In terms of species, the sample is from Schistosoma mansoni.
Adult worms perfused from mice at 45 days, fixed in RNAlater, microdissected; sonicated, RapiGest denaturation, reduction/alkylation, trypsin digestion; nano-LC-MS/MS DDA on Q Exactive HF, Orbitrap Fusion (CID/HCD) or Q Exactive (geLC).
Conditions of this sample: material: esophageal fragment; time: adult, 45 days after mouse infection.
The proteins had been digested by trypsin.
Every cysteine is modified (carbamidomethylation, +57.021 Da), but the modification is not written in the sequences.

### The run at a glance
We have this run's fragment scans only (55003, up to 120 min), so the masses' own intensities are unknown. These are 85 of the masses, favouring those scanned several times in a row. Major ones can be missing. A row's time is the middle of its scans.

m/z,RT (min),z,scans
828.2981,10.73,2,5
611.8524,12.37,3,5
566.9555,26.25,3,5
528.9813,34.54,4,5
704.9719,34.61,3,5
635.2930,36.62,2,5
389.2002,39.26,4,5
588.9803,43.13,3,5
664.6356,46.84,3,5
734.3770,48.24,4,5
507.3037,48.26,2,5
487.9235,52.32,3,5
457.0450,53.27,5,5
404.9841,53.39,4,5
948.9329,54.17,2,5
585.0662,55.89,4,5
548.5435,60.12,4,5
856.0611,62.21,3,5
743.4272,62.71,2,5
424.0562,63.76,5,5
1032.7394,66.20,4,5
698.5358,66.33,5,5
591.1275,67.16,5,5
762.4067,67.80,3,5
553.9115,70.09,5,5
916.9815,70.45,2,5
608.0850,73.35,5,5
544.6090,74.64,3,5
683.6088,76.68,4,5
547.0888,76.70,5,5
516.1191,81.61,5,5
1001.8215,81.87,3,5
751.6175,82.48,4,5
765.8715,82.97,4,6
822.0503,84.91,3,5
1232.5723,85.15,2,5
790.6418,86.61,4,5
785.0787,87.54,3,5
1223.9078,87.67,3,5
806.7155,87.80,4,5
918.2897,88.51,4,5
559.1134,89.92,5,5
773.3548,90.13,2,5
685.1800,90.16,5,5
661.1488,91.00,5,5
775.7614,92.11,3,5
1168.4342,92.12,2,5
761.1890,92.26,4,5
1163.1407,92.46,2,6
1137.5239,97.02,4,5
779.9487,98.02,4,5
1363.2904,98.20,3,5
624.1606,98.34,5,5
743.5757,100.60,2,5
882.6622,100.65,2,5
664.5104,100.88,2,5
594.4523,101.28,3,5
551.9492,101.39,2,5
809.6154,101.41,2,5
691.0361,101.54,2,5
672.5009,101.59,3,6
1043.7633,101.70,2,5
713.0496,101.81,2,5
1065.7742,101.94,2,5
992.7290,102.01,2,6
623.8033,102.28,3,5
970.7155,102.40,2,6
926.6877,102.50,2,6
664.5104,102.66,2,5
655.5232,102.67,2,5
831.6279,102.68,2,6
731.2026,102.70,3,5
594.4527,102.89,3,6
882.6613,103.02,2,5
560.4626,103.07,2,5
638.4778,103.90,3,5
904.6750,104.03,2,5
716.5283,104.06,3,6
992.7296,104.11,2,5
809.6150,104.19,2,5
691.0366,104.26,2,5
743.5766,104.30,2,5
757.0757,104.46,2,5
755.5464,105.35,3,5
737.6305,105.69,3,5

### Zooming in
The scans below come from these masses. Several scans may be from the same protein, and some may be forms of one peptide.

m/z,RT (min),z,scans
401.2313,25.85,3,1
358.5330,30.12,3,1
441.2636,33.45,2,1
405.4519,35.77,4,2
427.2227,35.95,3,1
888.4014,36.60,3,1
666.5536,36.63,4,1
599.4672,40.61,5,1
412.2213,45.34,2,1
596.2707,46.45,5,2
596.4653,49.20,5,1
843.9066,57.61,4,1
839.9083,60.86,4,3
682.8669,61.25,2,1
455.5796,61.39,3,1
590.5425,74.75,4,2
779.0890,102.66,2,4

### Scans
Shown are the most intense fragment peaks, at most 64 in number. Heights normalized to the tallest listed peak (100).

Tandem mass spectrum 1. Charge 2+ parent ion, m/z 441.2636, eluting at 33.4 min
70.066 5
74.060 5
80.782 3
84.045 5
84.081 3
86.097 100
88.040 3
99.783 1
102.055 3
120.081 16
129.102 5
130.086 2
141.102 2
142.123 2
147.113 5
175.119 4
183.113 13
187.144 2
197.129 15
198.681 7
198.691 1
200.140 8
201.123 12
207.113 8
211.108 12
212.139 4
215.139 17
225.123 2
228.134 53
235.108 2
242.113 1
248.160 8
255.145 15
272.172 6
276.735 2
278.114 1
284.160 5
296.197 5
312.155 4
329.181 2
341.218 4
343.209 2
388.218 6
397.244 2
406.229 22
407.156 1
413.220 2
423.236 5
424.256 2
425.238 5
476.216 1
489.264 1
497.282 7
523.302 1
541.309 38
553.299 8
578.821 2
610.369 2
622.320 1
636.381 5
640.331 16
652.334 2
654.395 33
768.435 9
What each peak is: y1 (175.12) | y2 (272.17) | y3 (343.21) | y5 (541.31) | y6 (654.40) | y7 (768.44) | b2 (228.13) | b3 (341.22) | y2-NH3 (255.15) | y4-NH3 (423.24) | y5-H2O (523.30) | y6-H2O (636.38) | b2-NH3 (211.11) | b4-H2O (424.26) | b4-NH3 (425.24) | a2 (200.14) | int(LT-CO) (187.14) | int(LT-H2O) (197.13) | int(LT) (215.14) | int(NLT) (329.18) | P immonium (70.07) | T immonium (74.06) | L/I immonium (86.10)
Suggested sequence: LNLTPAPR [0.99]
From: LTD domain-containing protein (A0A5K4FFR4)

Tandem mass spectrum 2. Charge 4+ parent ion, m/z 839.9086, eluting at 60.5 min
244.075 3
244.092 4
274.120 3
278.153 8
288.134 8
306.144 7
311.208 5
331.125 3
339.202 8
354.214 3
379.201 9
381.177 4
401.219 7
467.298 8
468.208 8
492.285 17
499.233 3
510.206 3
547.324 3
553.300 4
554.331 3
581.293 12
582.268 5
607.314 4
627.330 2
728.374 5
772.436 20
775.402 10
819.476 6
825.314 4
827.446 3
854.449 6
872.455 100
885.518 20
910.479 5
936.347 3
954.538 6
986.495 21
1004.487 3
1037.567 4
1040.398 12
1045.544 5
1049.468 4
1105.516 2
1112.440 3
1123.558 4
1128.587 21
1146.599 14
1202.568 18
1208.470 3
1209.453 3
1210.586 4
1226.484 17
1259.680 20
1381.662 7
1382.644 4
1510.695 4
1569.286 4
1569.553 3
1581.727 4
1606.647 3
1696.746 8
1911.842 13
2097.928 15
What each peak is: y2 (278.15) | y3 (379.20) | y4 (492.29) | y5 (607.31) | y7 (775.40) | y8 (872.46) | y9 (986.50) | y10 (1123.56) | y11 (1210.59) | y13 (1381.66) | y14 (1510.70) | y15 (1581.73) | y16 (1696.75) | y18 (1911.84) | y19 (2097.93) | y19++ (1049.47) | b3 (306.14) | b5 (547.32) | b8 (772.44) | b9 (885.52) | b10 (1045.54) | b11 (1146.60) | b12 (1259.68) | y8-H2O (854.45) | b3-H2O (288.13) | b4-H2O (401.22) | b11-H2O (1128.59) | int(QD) (244.09) | int(IC) (274.12) | int(SQD) (331.13) | int(PGAI) (339.20) | int(KPGA) (354.21) | int(PPAD) (381.18) | int(PGAIC) (499.23)
Suggested sequence: AFSLKPGAICTIWSQDAEGNSHNPPADLTMK [0.99]
From: LTD domain-containing protein (A0A5K4FFR4)

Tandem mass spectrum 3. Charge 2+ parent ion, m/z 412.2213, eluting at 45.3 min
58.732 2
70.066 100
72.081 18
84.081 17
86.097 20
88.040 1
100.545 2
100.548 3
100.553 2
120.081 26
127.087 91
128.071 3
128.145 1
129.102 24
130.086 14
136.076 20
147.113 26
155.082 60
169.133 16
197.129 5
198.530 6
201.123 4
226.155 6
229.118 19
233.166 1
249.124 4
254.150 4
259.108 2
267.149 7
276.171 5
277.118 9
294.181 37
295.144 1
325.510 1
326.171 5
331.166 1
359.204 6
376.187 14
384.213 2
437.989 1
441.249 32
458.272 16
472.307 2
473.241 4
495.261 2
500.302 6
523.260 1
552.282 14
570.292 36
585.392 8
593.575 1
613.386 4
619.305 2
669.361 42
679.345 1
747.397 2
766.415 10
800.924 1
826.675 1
What each peak is: y1 (147.11) | y2 (294.18) | y3 (441.25) | y4 (570.29) | y5 (669.36) | y6 (766.42) | b2 (155.08) | b3 (254.15) | y1-H2O (129.10) | y1-NH3 (130.09) | y2-H2O (276.17) | y4-H2O (552.28) | a2 (127.09) | a3 (226.16) | int(PV-CO) (169.13) | int(PV) (197.13) | int(VE-CO) (201.12) | int(VE) (229.12) | int(EF-CO) (249.12) | int(EF-H2O) (259.11) | int(FF-CO) (267.15) | int(EF) (277.12) | int(FF) (295.14) | int(PVE) (326.17) | int(VEF) (376.19) | int(PVEF) (473.24) | P immonium (70.07) | V immonium (72.08) | K-NH3 immonium (84.08) | F immonium (120.08)
Suggested sequence: GPVEFFK [0.99]
From: LTD domain-containing protein (A0A5K4FFR4)

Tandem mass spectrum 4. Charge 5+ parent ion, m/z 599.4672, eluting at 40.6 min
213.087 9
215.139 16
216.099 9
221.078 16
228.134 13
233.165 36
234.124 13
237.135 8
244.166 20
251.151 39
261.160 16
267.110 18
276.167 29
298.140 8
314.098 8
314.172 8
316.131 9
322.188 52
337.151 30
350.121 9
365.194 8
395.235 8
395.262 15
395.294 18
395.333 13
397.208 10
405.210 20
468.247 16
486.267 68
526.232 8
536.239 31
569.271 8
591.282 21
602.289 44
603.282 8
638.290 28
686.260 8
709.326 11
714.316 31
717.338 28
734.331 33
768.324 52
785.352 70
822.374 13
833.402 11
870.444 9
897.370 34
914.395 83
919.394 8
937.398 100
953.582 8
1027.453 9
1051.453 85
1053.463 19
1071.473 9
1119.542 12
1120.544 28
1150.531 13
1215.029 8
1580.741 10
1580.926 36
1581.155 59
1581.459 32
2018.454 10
What each peak is: y2 (276.17) | y3 (405.21) | y6 (714.32) | y7 (785.35) | y8 (914.40) | y9 (1051.45) | y9++ (526.23) | y10 (1150.53) | b2 (251.15) | b3 (365.19) | b7 (768.32) | b8 (897.37)
Suggested sequence: IHNSSNDEM[Oxidation]NLGSWELVHEADGHETR [0.90]
From: LTD domain-containing protein (A0A5K4FFR4)

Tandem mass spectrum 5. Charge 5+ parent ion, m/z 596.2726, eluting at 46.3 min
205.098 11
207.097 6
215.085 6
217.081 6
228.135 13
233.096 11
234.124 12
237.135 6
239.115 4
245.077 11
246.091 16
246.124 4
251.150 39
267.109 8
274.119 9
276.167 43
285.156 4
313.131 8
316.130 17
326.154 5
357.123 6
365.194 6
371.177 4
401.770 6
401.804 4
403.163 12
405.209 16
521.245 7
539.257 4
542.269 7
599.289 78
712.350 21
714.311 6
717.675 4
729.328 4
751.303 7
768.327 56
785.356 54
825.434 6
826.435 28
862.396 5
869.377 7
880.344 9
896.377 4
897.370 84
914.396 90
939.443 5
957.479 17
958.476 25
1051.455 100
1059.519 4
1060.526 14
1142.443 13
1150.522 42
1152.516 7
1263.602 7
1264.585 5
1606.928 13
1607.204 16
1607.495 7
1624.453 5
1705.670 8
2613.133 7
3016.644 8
Relative to scan 4, the neutral mass is about 15.97 Da lighter. Recurring here: scan 4's b8, y2, y3, y6, y7, y8, y9 and y10.
What each peak is: y2 (276.17) | y3 (405.21) | y4 (542.27) | y5 (599.29) | y6 (714.31) | y7 (785.36) | y8 (914.40) | y9 (1051.46) | y10 (1150.52) | y11 (1263.60) | y23 (2613.13) | b2 (251.15) | b3 (365.19) | b5 (539.26) | b7 (768.33) | b8 (897.37) | b10 (1142.44) | b5-H2O (521.25) | b7-NH3 (751.30) | b8-NH3 (880.34) | a8 (869.38) | int(DE-CO) (217.08) | int(NL) (228.14) | int(VH) (237.14) | int(HE-CO) (239.12) | int(DE) (245.08) | int(MN) (246.09) | int(SW-CO) (246.12) | int(HE) (267.11) | int(SW) (274.12) | int(NLG) (285.16) | int(WE) (316.13) | int(SWE) (403.16)
Suggested sequence: IHNSSNDEMNLGSWELVHEADGHETR [0.90]
From: LTD domain-containing protein (A0A5K4FFR4)

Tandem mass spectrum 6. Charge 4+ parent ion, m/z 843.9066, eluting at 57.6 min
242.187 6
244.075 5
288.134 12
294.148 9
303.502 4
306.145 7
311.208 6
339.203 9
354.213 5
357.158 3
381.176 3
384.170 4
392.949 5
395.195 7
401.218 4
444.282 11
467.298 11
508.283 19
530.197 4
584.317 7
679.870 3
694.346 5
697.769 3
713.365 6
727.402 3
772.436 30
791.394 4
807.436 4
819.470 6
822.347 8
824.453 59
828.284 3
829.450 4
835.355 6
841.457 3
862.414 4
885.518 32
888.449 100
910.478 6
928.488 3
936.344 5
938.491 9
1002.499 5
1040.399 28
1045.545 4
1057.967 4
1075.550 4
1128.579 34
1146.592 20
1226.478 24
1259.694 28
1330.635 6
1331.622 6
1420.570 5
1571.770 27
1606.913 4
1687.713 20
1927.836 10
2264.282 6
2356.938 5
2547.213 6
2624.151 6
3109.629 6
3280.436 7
Against scan 2, this peptide measures about 15.99 Da heavier. The peaks in common include scan 2's b3, b8, b9, b10, b11 and b12. Shifted by that mass: scan 2's y2 to 294.15, y3 to 395.20, y4 to 508.28, y7 to 791.39, y8 to 888.45.
What each peak is: y2 (294.15) | y3 (395.20) | y4 (508.28) | y6 (694.35) | y7 (791.39) | y8 (888.45) | y9 (1002.50) | y18 (1927.84) | b3 (306.15) | b8 (772.44) | b9 (885.52) | b10 (1045.55) | b11 (1146.59) | b12 (1259.69) | y4-CH4SO (444.28) | y7-CH4SO (727.40) | y8-CH4SO (824.45) | y9-CH4SO (938.49) | y10-CH4SO (1075.55) | b3-H2O (288.13) | b4-H2O (401.22) | b11-H2O (1128.58) | b25-NH3++ (1331.62) | int(LK) (242.19) | int(PGAI) (339.20) | int(KPGA) (354.21) | int(PPAD) (381.18)
Suggested sequence: AFSLKPGAICTIWSQDAEGNSHNPPADLTM[Oxidation]K [0.90]
From: LTD domain-containing protein (A0A5K4FFR4)

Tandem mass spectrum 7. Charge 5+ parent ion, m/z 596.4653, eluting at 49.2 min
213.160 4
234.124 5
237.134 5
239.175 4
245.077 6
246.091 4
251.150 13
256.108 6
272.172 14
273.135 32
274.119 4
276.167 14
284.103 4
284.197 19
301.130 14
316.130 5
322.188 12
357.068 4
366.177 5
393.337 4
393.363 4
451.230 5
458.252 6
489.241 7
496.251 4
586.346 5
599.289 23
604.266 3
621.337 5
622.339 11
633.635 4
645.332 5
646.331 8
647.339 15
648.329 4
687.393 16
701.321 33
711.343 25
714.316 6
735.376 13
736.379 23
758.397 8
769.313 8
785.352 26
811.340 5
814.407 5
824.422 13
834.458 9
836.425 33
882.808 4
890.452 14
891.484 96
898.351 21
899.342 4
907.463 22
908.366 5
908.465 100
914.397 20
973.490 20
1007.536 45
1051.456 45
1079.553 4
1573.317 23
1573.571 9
Relative to scan 5, the neutral mass is about 0.96 Da heavier. Shared peaks include scan 5's b2, y2, y5, y6, y7, y8 and y9. Shifted by that mass: that scan's b8 to 898.35.
What each peak is: y2 (276.17) | y5 (599.29) | y6 (714.32) | y7 (785.35) | y8 (914.40) | y9 (1051.46) | b2 (251.15) | b3 (366.18) | b7 (769.31) | b8 (898.35)
Suggested sequence: IHN[Deamidated]SSNDEMNLGSWELVHEADGHETR [0.85] or IHNSSN[Deamidated]DEMNLGSWELVHEADGHETR [0.05]
From: LTD domain-containing protein (A0A5K4FFR4)

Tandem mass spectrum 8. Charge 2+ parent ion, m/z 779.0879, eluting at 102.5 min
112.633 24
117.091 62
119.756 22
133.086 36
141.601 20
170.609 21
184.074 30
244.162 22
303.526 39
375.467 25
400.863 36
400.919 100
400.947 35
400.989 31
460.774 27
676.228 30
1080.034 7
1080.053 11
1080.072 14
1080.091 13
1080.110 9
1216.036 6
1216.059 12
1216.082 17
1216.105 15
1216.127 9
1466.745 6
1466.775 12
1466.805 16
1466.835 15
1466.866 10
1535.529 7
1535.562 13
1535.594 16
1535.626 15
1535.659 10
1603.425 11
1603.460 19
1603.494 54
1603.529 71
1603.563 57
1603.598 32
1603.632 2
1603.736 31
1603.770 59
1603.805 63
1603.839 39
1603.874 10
What each peak is: no assignments
Suggested sequence: none found

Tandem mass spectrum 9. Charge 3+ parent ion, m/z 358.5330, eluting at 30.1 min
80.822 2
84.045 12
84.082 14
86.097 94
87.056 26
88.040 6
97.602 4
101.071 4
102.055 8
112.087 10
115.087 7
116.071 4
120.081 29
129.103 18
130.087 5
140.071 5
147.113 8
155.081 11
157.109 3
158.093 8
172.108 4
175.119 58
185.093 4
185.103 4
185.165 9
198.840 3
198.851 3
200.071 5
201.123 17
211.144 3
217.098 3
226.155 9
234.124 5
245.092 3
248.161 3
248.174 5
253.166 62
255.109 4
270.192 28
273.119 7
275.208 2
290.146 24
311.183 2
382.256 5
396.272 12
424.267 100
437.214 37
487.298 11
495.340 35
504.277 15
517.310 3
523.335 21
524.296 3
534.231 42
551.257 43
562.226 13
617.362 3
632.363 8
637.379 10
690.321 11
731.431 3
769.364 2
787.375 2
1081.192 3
What each peak is: y1 (175.12) | y2 (290.15) | y3 (437.21) | y4 (551.26) | b2 (270.19) | b4 (424.27) | b5 (523.34) | b6 (637.38) | y1-H2O (157.11) | y1-NH3 (158.09) | y2-NH3 (273.12) | y4-NH3 (534.23) | y6-NH3 (690.32) | y7-NH3 (787.38) | b2-NH3 (253.17) | a4 (396.27) | a5 (495.34) | int(PG) (155.08) | int(RPG) (311.18) | L/I immonium (86.10) | N immonium (87.06) | D immonium (88.04) | R-NH3 immonium (112.09) | F immonium (120.08)
Suggested sequence: IRPGVNFDR [0.99]
From: LTD domain-containing protein (A0A5K4FFR4)

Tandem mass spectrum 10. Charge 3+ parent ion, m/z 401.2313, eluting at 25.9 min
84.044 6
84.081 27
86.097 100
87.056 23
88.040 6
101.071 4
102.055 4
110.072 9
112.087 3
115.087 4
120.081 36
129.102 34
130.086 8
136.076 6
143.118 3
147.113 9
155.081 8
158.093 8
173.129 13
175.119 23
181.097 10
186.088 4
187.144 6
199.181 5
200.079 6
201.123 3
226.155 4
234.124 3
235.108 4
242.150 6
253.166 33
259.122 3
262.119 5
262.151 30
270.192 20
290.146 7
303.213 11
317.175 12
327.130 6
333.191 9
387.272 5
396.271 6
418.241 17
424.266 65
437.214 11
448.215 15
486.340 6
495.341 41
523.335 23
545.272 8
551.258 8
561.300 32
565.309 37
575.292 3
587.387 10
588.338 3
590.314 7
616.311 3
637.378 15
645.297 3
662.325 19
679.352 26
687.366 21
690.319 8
Compared with scan 9, the neutral mass is about 128.09 Da heavier. The peaks in common include that scan's b2, b4, b5 and b6. Shifted by that mass: that scan's y1 to 303.21 (y2 here), y2 to 418.24 (y3 here), y3 to 565.31 (y4 here), y4 to 679.35 (y5 here).
What each peak is: y1 (147.11) | y2 (303.21) | y3 (418.24) | y4 (565.31) | y5 (679.35) | b2 (270.19) | b4 (424.27) | b5 (523.34) | b6 (637.38) | y1-H2O (129.10) | y1-NH3 (130.09) | y5-NH3 (662.33) | b2-NH3 (253.17) | b3-H2O++ (175.12) | a4 (396.27) | a5 (495.34) | int(PG) (155.08) | int(NF-CO) (234.12) | int(NF) (262.12) | K-NH3 immonium (84.08) | L/I immonium (86.10) | N immonium (87.06) | D immonium (88.04) | R-NH3 immonium (112.09) | F immonium (120.08)
Suggested sequence: IRPGVNFDRK [0.99]
From: LTD domain-containing protein (A0A5K4FFR4)

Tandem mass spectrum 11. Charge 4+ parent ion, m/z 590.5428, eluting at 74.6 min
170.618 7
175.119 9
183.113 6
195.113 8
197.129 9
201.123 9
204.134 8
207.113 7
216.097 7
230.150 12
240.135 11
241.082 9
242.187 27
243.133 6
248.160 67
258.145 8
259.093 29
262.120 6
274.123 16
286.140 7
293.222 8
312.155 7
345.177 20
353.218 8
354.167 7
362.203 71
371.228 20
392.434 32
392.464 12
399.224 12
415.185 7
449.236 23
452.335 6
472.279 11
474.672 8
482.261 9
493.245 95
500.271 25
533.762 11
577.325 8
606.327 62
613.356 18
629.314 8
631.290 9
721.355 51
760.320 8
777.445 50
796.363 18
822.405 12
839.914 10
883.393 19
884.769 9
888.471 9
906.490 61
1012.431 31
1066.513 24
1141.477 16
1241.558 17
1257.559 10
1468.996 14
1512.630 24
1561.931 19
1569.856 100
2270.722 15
What each peak is: y2 (248.16) | y3 (362.20) | y4 (493.25) | y5 (606.33) | y6 (721.36) | y7 (822.41) | b2 (242.19) | b3 (371.23) | b4 (500.27) | b5 (613.36) | y2-H2O (230.15) | y3-NH3 (345.18) | b3-H2O (353.22) | b4-H2O (482.26) | a4 (472.28)
Suggested sequence: LKEELEESFREFTDLMNTK [0.99]
From: LTD domain-containing protein (A0A5K4FFR4)

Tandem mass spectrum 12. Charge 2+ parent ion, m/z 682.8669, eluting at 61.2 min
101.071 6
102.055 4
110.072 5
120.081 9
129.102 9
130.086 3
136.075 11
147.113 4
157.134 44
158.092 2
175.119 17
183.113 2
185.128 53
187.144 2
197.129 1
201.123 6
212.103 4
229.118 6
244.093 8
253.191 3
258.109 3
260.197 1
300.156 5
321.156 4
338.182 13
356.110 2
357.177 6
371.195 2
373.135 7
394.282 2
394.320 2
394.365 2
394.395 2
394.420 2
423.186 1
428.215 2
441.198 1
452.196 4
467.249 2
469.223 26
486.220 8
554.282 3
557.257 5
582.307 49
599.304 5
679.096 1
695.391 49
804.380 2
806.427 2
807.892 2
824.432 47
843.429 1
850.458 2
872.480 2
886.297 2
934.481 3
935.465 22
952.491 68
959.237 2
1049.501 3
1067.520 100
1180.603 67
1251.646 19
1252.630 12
What each peak is: y1 (175.12) | y2 (338.18) | y3 (469.22) | y4 (582.31) | y5 (695.39) | y6 (824.43) | y7 (952.49) | y8 (1067.52) | y9 (1180.60) | y10 (1251.65) | b2 (185.13) | y1-NH3 (158.09) | y2-NH3 (321.16) | y3-NH3 (452.20) | y6-H2O (806.43) | y7-H2O (934.48) | y7-NH3 (935.47) | y8-H2O (1049.50) | a2 (157.13) | int(LD-CO) (201.12) | int(LD) (229.12) | int(DQ) (244.09) | int(QE) (258.11) | int(ALD) (300.16) | int(LDQ) (357.18) | int(QEI) (371.20) | int(DQE) (373.14) | int(ALDQ) (428.22) | int(LDQE) (486.22) | Q immonium (101.07) | E immonium (102.06) | Y immonium (136.08)
Suggested sequence: IALDQEILMYR [0.99]
From: LTD domain-containing protein (A0A5K4FFR4)

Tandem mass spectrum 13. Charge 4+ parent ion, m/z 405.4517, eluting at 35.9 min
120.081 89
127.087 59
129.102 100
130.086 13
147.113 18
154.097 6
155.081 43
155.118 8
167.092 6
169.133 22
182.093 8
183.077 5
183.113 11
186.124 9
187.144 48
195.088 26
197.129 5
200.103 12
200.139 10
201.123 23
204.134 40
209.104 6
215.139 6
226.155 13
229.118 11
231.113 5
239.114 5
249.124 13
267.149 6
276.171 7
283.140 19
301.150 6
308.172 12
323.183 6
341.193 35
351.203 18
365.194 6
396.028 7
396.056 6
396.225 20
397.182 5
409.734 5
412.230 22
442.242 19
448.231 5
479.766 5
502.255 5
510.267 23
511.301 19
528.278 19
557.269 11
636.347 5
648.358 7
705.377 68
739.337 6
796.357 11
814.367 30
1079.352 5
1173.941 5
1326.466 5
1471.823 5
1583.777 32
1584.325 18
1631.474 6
What each peak is: y1 (147.11) | y2 (204.13) | y3 (341.19) | y4 (442.24) | y5 (557.27) | y7 (814.37) | b2 (155.08) | y1-H2O (129.10) | y1-NH3 (130.09) | y2-H2O (186.12) | y3-H2O (323.18) | y7-H2O (796.36) | a2 (127.09) | a3 (226.16) | F immonium (120.08)
Suggested sequence: GPVEFFKEQDTHGK [0.99]
From: LTD domain-containing protein (A0A5K4FFR4)
Likely co-fragmented peptide: QATINIGTIGHVAHGK (4+, m/z 404.98): b2 (200.10) | b3 (301.15) | y4 (412.23) | y5 (511.30) | b5 (528.28) | y6 (648.36) | y7 (705.38)

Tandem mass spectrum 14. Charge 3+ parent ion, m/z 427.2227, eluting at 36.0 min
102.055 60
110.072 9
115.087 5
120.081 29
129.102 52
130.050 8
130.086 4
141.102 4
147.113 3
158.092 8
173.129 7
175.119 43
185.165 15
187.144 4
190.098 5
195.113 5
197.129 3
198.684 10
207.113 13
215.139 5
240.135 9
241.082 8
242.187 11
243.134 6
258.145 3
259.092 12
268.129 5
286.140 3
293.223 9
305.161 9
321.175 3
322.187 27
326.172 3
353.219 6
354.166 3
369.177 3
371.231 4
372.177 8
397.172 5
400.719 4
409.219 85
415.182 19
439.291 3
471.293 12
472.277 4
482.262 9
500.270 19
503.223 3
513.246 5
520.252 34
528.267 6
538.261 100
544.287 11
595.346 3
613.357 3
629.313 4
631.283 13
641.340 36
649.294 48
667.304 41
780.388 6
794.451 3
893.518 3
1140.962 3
Compared with scan 11, the neutral mass is about 1079.50 Da lighter. Recurring here: scan 11's b2, b3, b4 and b5.
What each peak is: y1 (175.12) | y2 (322.19) | y3 (409.22) | y4 (538.26) | y5 (667.30) | y6 (780.39) | b2 (242.19) | b3 (371.23) | b4 (500.27) | b5 (613.36) | y1-NH3 (158.09) | y2-NH3 (305.16) | y4-H2O (520.25) | y5-H2O (649.29) | b3-H2O (353.22) | b4-H2O (482.26) | b5-H2O (595.35) | a4 (472.28) | int(EL-CO) (215.14) | int(KE-H2O) (240.14) | int(EE-H2O) (241.08) | int(EL) (243.13) | int(KE) (258.15) | int(EE) (259.09) | int(EEL-H2O) (354.17) | int(EEL) (372.18) | E immonium (102.06) | F immonium (120.08)
Suggested sequence: LKEELEESFR [0.99]
From: LTD domain-containing protein (A0A5K4FFR4)

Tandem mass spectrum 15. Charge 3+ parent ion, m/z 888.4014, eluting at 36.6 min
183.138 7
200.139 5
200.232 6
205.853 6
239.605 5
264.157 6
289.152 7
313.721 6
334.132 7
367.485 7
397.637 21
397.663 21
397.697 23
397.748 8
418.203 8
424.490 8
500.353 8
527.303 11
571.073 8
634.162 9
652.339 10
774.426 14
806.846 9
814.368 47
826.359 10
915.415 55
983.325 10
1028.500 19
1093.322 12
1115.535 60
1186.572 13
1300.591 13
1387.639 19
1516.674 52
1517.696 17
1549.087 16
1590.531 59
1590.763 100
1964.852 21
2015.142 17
What each peak is: y8 (814.37) | y9 (915.42) | y10 (1028.50) | y11 (1115.54) | y12 (1186.57) | y13 (1300.59) | y14 (1387.64) | y15 (1516.67) | y19 (1964.85) | b4 (527.30) | b4++ (264.16) | y4-H2O (418.20)
Suggested sequence: RRVDGDFEGDESNASLTGASYSSSR [0.90]
From: LTD domain-containing protein (A0A5K4FFR4)

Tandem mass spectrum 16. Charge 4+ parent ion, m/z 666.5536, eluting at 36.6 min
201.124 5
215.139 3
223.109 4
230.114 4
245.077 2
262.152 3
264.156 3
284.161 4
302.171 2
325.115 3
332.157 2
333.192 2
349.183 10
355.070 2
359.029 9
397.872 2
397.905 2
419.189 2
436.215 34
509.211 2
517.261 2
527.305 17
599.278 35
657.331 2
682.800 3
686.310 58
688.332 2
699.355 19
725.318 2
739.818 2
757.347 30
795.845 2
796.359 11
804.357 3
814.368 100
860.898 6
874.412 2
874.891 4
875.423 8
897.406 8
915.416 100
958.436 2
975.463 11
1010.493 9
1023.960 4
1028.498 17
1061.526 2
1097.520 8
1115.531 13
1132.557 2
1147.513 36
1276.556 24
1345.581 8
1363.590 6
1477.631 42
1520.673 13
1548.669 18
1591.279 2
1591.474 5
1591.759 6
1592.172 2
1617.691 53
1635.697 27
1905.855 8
Same neutral mass as scan 15, in a different charge state and at about the same time. Recurring here: scan 15's b4, b4++, y8, y9, y10 and y11.
What each peak is: y2 (262.15) | y3 (349.18) | y4 (436.22) | y5 (599.28) | y6 (686.31) | y7 (757.35) | y8 (814.37) | y9 (915.42) | y10 (1028.50) | y11 (1115.53) | b4 (527.31) | b4++ (264.16) | b6 (699.36) | b8 (975.46) | b10 (1147.51) | b11 (1276.56) | b12 (1363.59) | b13 (1477.63) | b14 (1548.67) | b15 (1635.70) | b16++ (874.89) | y3-NH3 (332.16) | y4-NH3 (419.19) | y8-H2O (796.36) | y9-H2O (897.41) | y10-H2O (1010.49) | y11-H2O (1097.52) | b8-NH3 (958.44) | b12-H2O (1345.58) | b15-H2O (1617.69) | b20-H2O++ (1023.96) | a14 (1520.67) | int(SL) (201.12) | int(LT) (215.14) | int(TGA) (230.11) | int(DE) (245.08) | int(SLT-H2O) (284.16) | int(SLT) (302.17)
Suggested sequence: RRVDGDFEGDESNASLTGASYSSSR [0.99]
From: LTD domain-containing protein (A0A5K4FFR4)

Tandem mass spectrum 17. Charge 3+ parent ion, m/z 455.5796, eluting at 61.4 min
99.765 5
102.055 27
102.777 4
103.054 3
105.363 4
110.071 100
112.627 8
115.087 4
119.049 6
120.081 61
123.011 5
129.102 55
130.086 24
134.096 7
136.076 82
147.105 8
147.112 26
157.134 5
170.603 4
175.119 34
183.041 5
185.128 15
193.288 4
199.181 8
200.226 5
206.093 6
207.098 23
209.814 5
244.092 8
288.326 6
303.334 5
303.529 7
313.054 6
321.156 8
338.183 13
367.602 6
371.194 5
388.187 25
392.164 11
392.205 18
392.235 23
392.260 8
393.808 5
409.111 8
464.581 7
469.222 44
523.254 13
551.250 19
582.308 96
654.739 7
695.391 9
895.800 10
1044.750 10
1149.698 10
Same neutral mass as scan 12, in a different charge state and at about the same time. Shared peaks include scan 12's b2, y1, y2, y3, y4 and y5.
What each peak is: y1 (175.12) | y2 (338.18) | y3 (469.22) | y4 (582.31) | y5 (695.39) | b2 (185.13) | y2-NH3 (321.16) | a2 (157.13) | int(QEI) (371.19) | E immonium (102.06) | Y immonium (136.08)
Suggested sequence: IALDQEILMYR [0.99]
From: LTD domain-containing protein (A0A5K4FFR4)

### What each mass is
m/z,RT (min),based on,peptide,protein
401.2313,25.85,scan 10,IRPGVNFDRK,LTD domain-containing protein (A0A5K4FFR4)
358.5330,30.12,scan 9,IRPGVNFDR,LTD domain-containing protein (A0A5K4FFR4)
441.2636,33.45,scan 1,LNLTPAPR,LTD domain-containing protein (A0A5K4FFR4)
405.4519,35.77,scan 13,GPVEFFKEQDTHGK,LTD domain-containing protein (A0A5K4FFR4)
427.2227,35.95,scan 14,LKEELEESFR,LTD domain-containing protein (A0A5K4FFR4)
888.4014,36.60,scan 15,RRVDGDFEGDESNASLTGASYSSSR,LTD domain-containing protein (A0A5K4FFR4)
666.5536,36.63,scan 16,RRVDGDFEGDESNASLTGASYSSSR,LTD domain-containing protein (A0A5K4FFR4)
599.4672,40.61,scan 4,IHNSSNDEM[Oxidation]NLGSWELVHEADGHETR,LTD domain-containing protein (A0A5K4FFR4)
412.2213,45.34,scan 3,GPVEFFK,LTD domain-containing protein (A0A5K4FFR4)
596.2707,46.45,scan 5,IHNSSNDEMNLGSWELVHEADGHETR,LTD domain-containing protein (A0A5K4FFR4)
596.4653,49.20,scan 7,IHN[Deamidated]SSNDEMNLGSWELVHEADGHETR (site uncertain),LTD domain-containing protein (A0A5K4FFR4)
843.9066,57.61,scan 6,AFSLKPGAICTIWSQDAEGNSHNPPADLTM[Oxidation]K,LTD domain-containing protein (A0A5K4FFR4)
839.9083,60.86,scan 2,AFSLKPGAICTIWSQDAEGNSHNPPADLTMK,LTD domain-containing protein (A0A5K4FFR4)
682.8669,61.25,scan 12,IALDQEILMYR,LTD domain-containing protein (A0A5K4FFR4)
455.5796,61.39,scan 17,IALDQEILMYR,LTD domain-containing protein (A0A5K4FFR4)
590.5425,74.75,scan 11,LKEELEESFREFTDLMNTK,LTD domain-containing protein (A0A5K4FFR4)
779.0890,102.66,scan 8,"likely an ethoxylated polymer, in a series 44.026 Da apart in neutral mass",-

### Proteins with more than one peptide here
- Scans 1, 2, 3, 4, 5, 6, 7, 9, 10, 11, 12, 13, 14, 15, 16 and 17: 11 peptides of LTD domain-containing protein (A0A5K4FFR4). These scans cover residues 367-396, 406-413, 424-448, 461-474, 478-503, 509-539 and 571-580 of its 593 residues.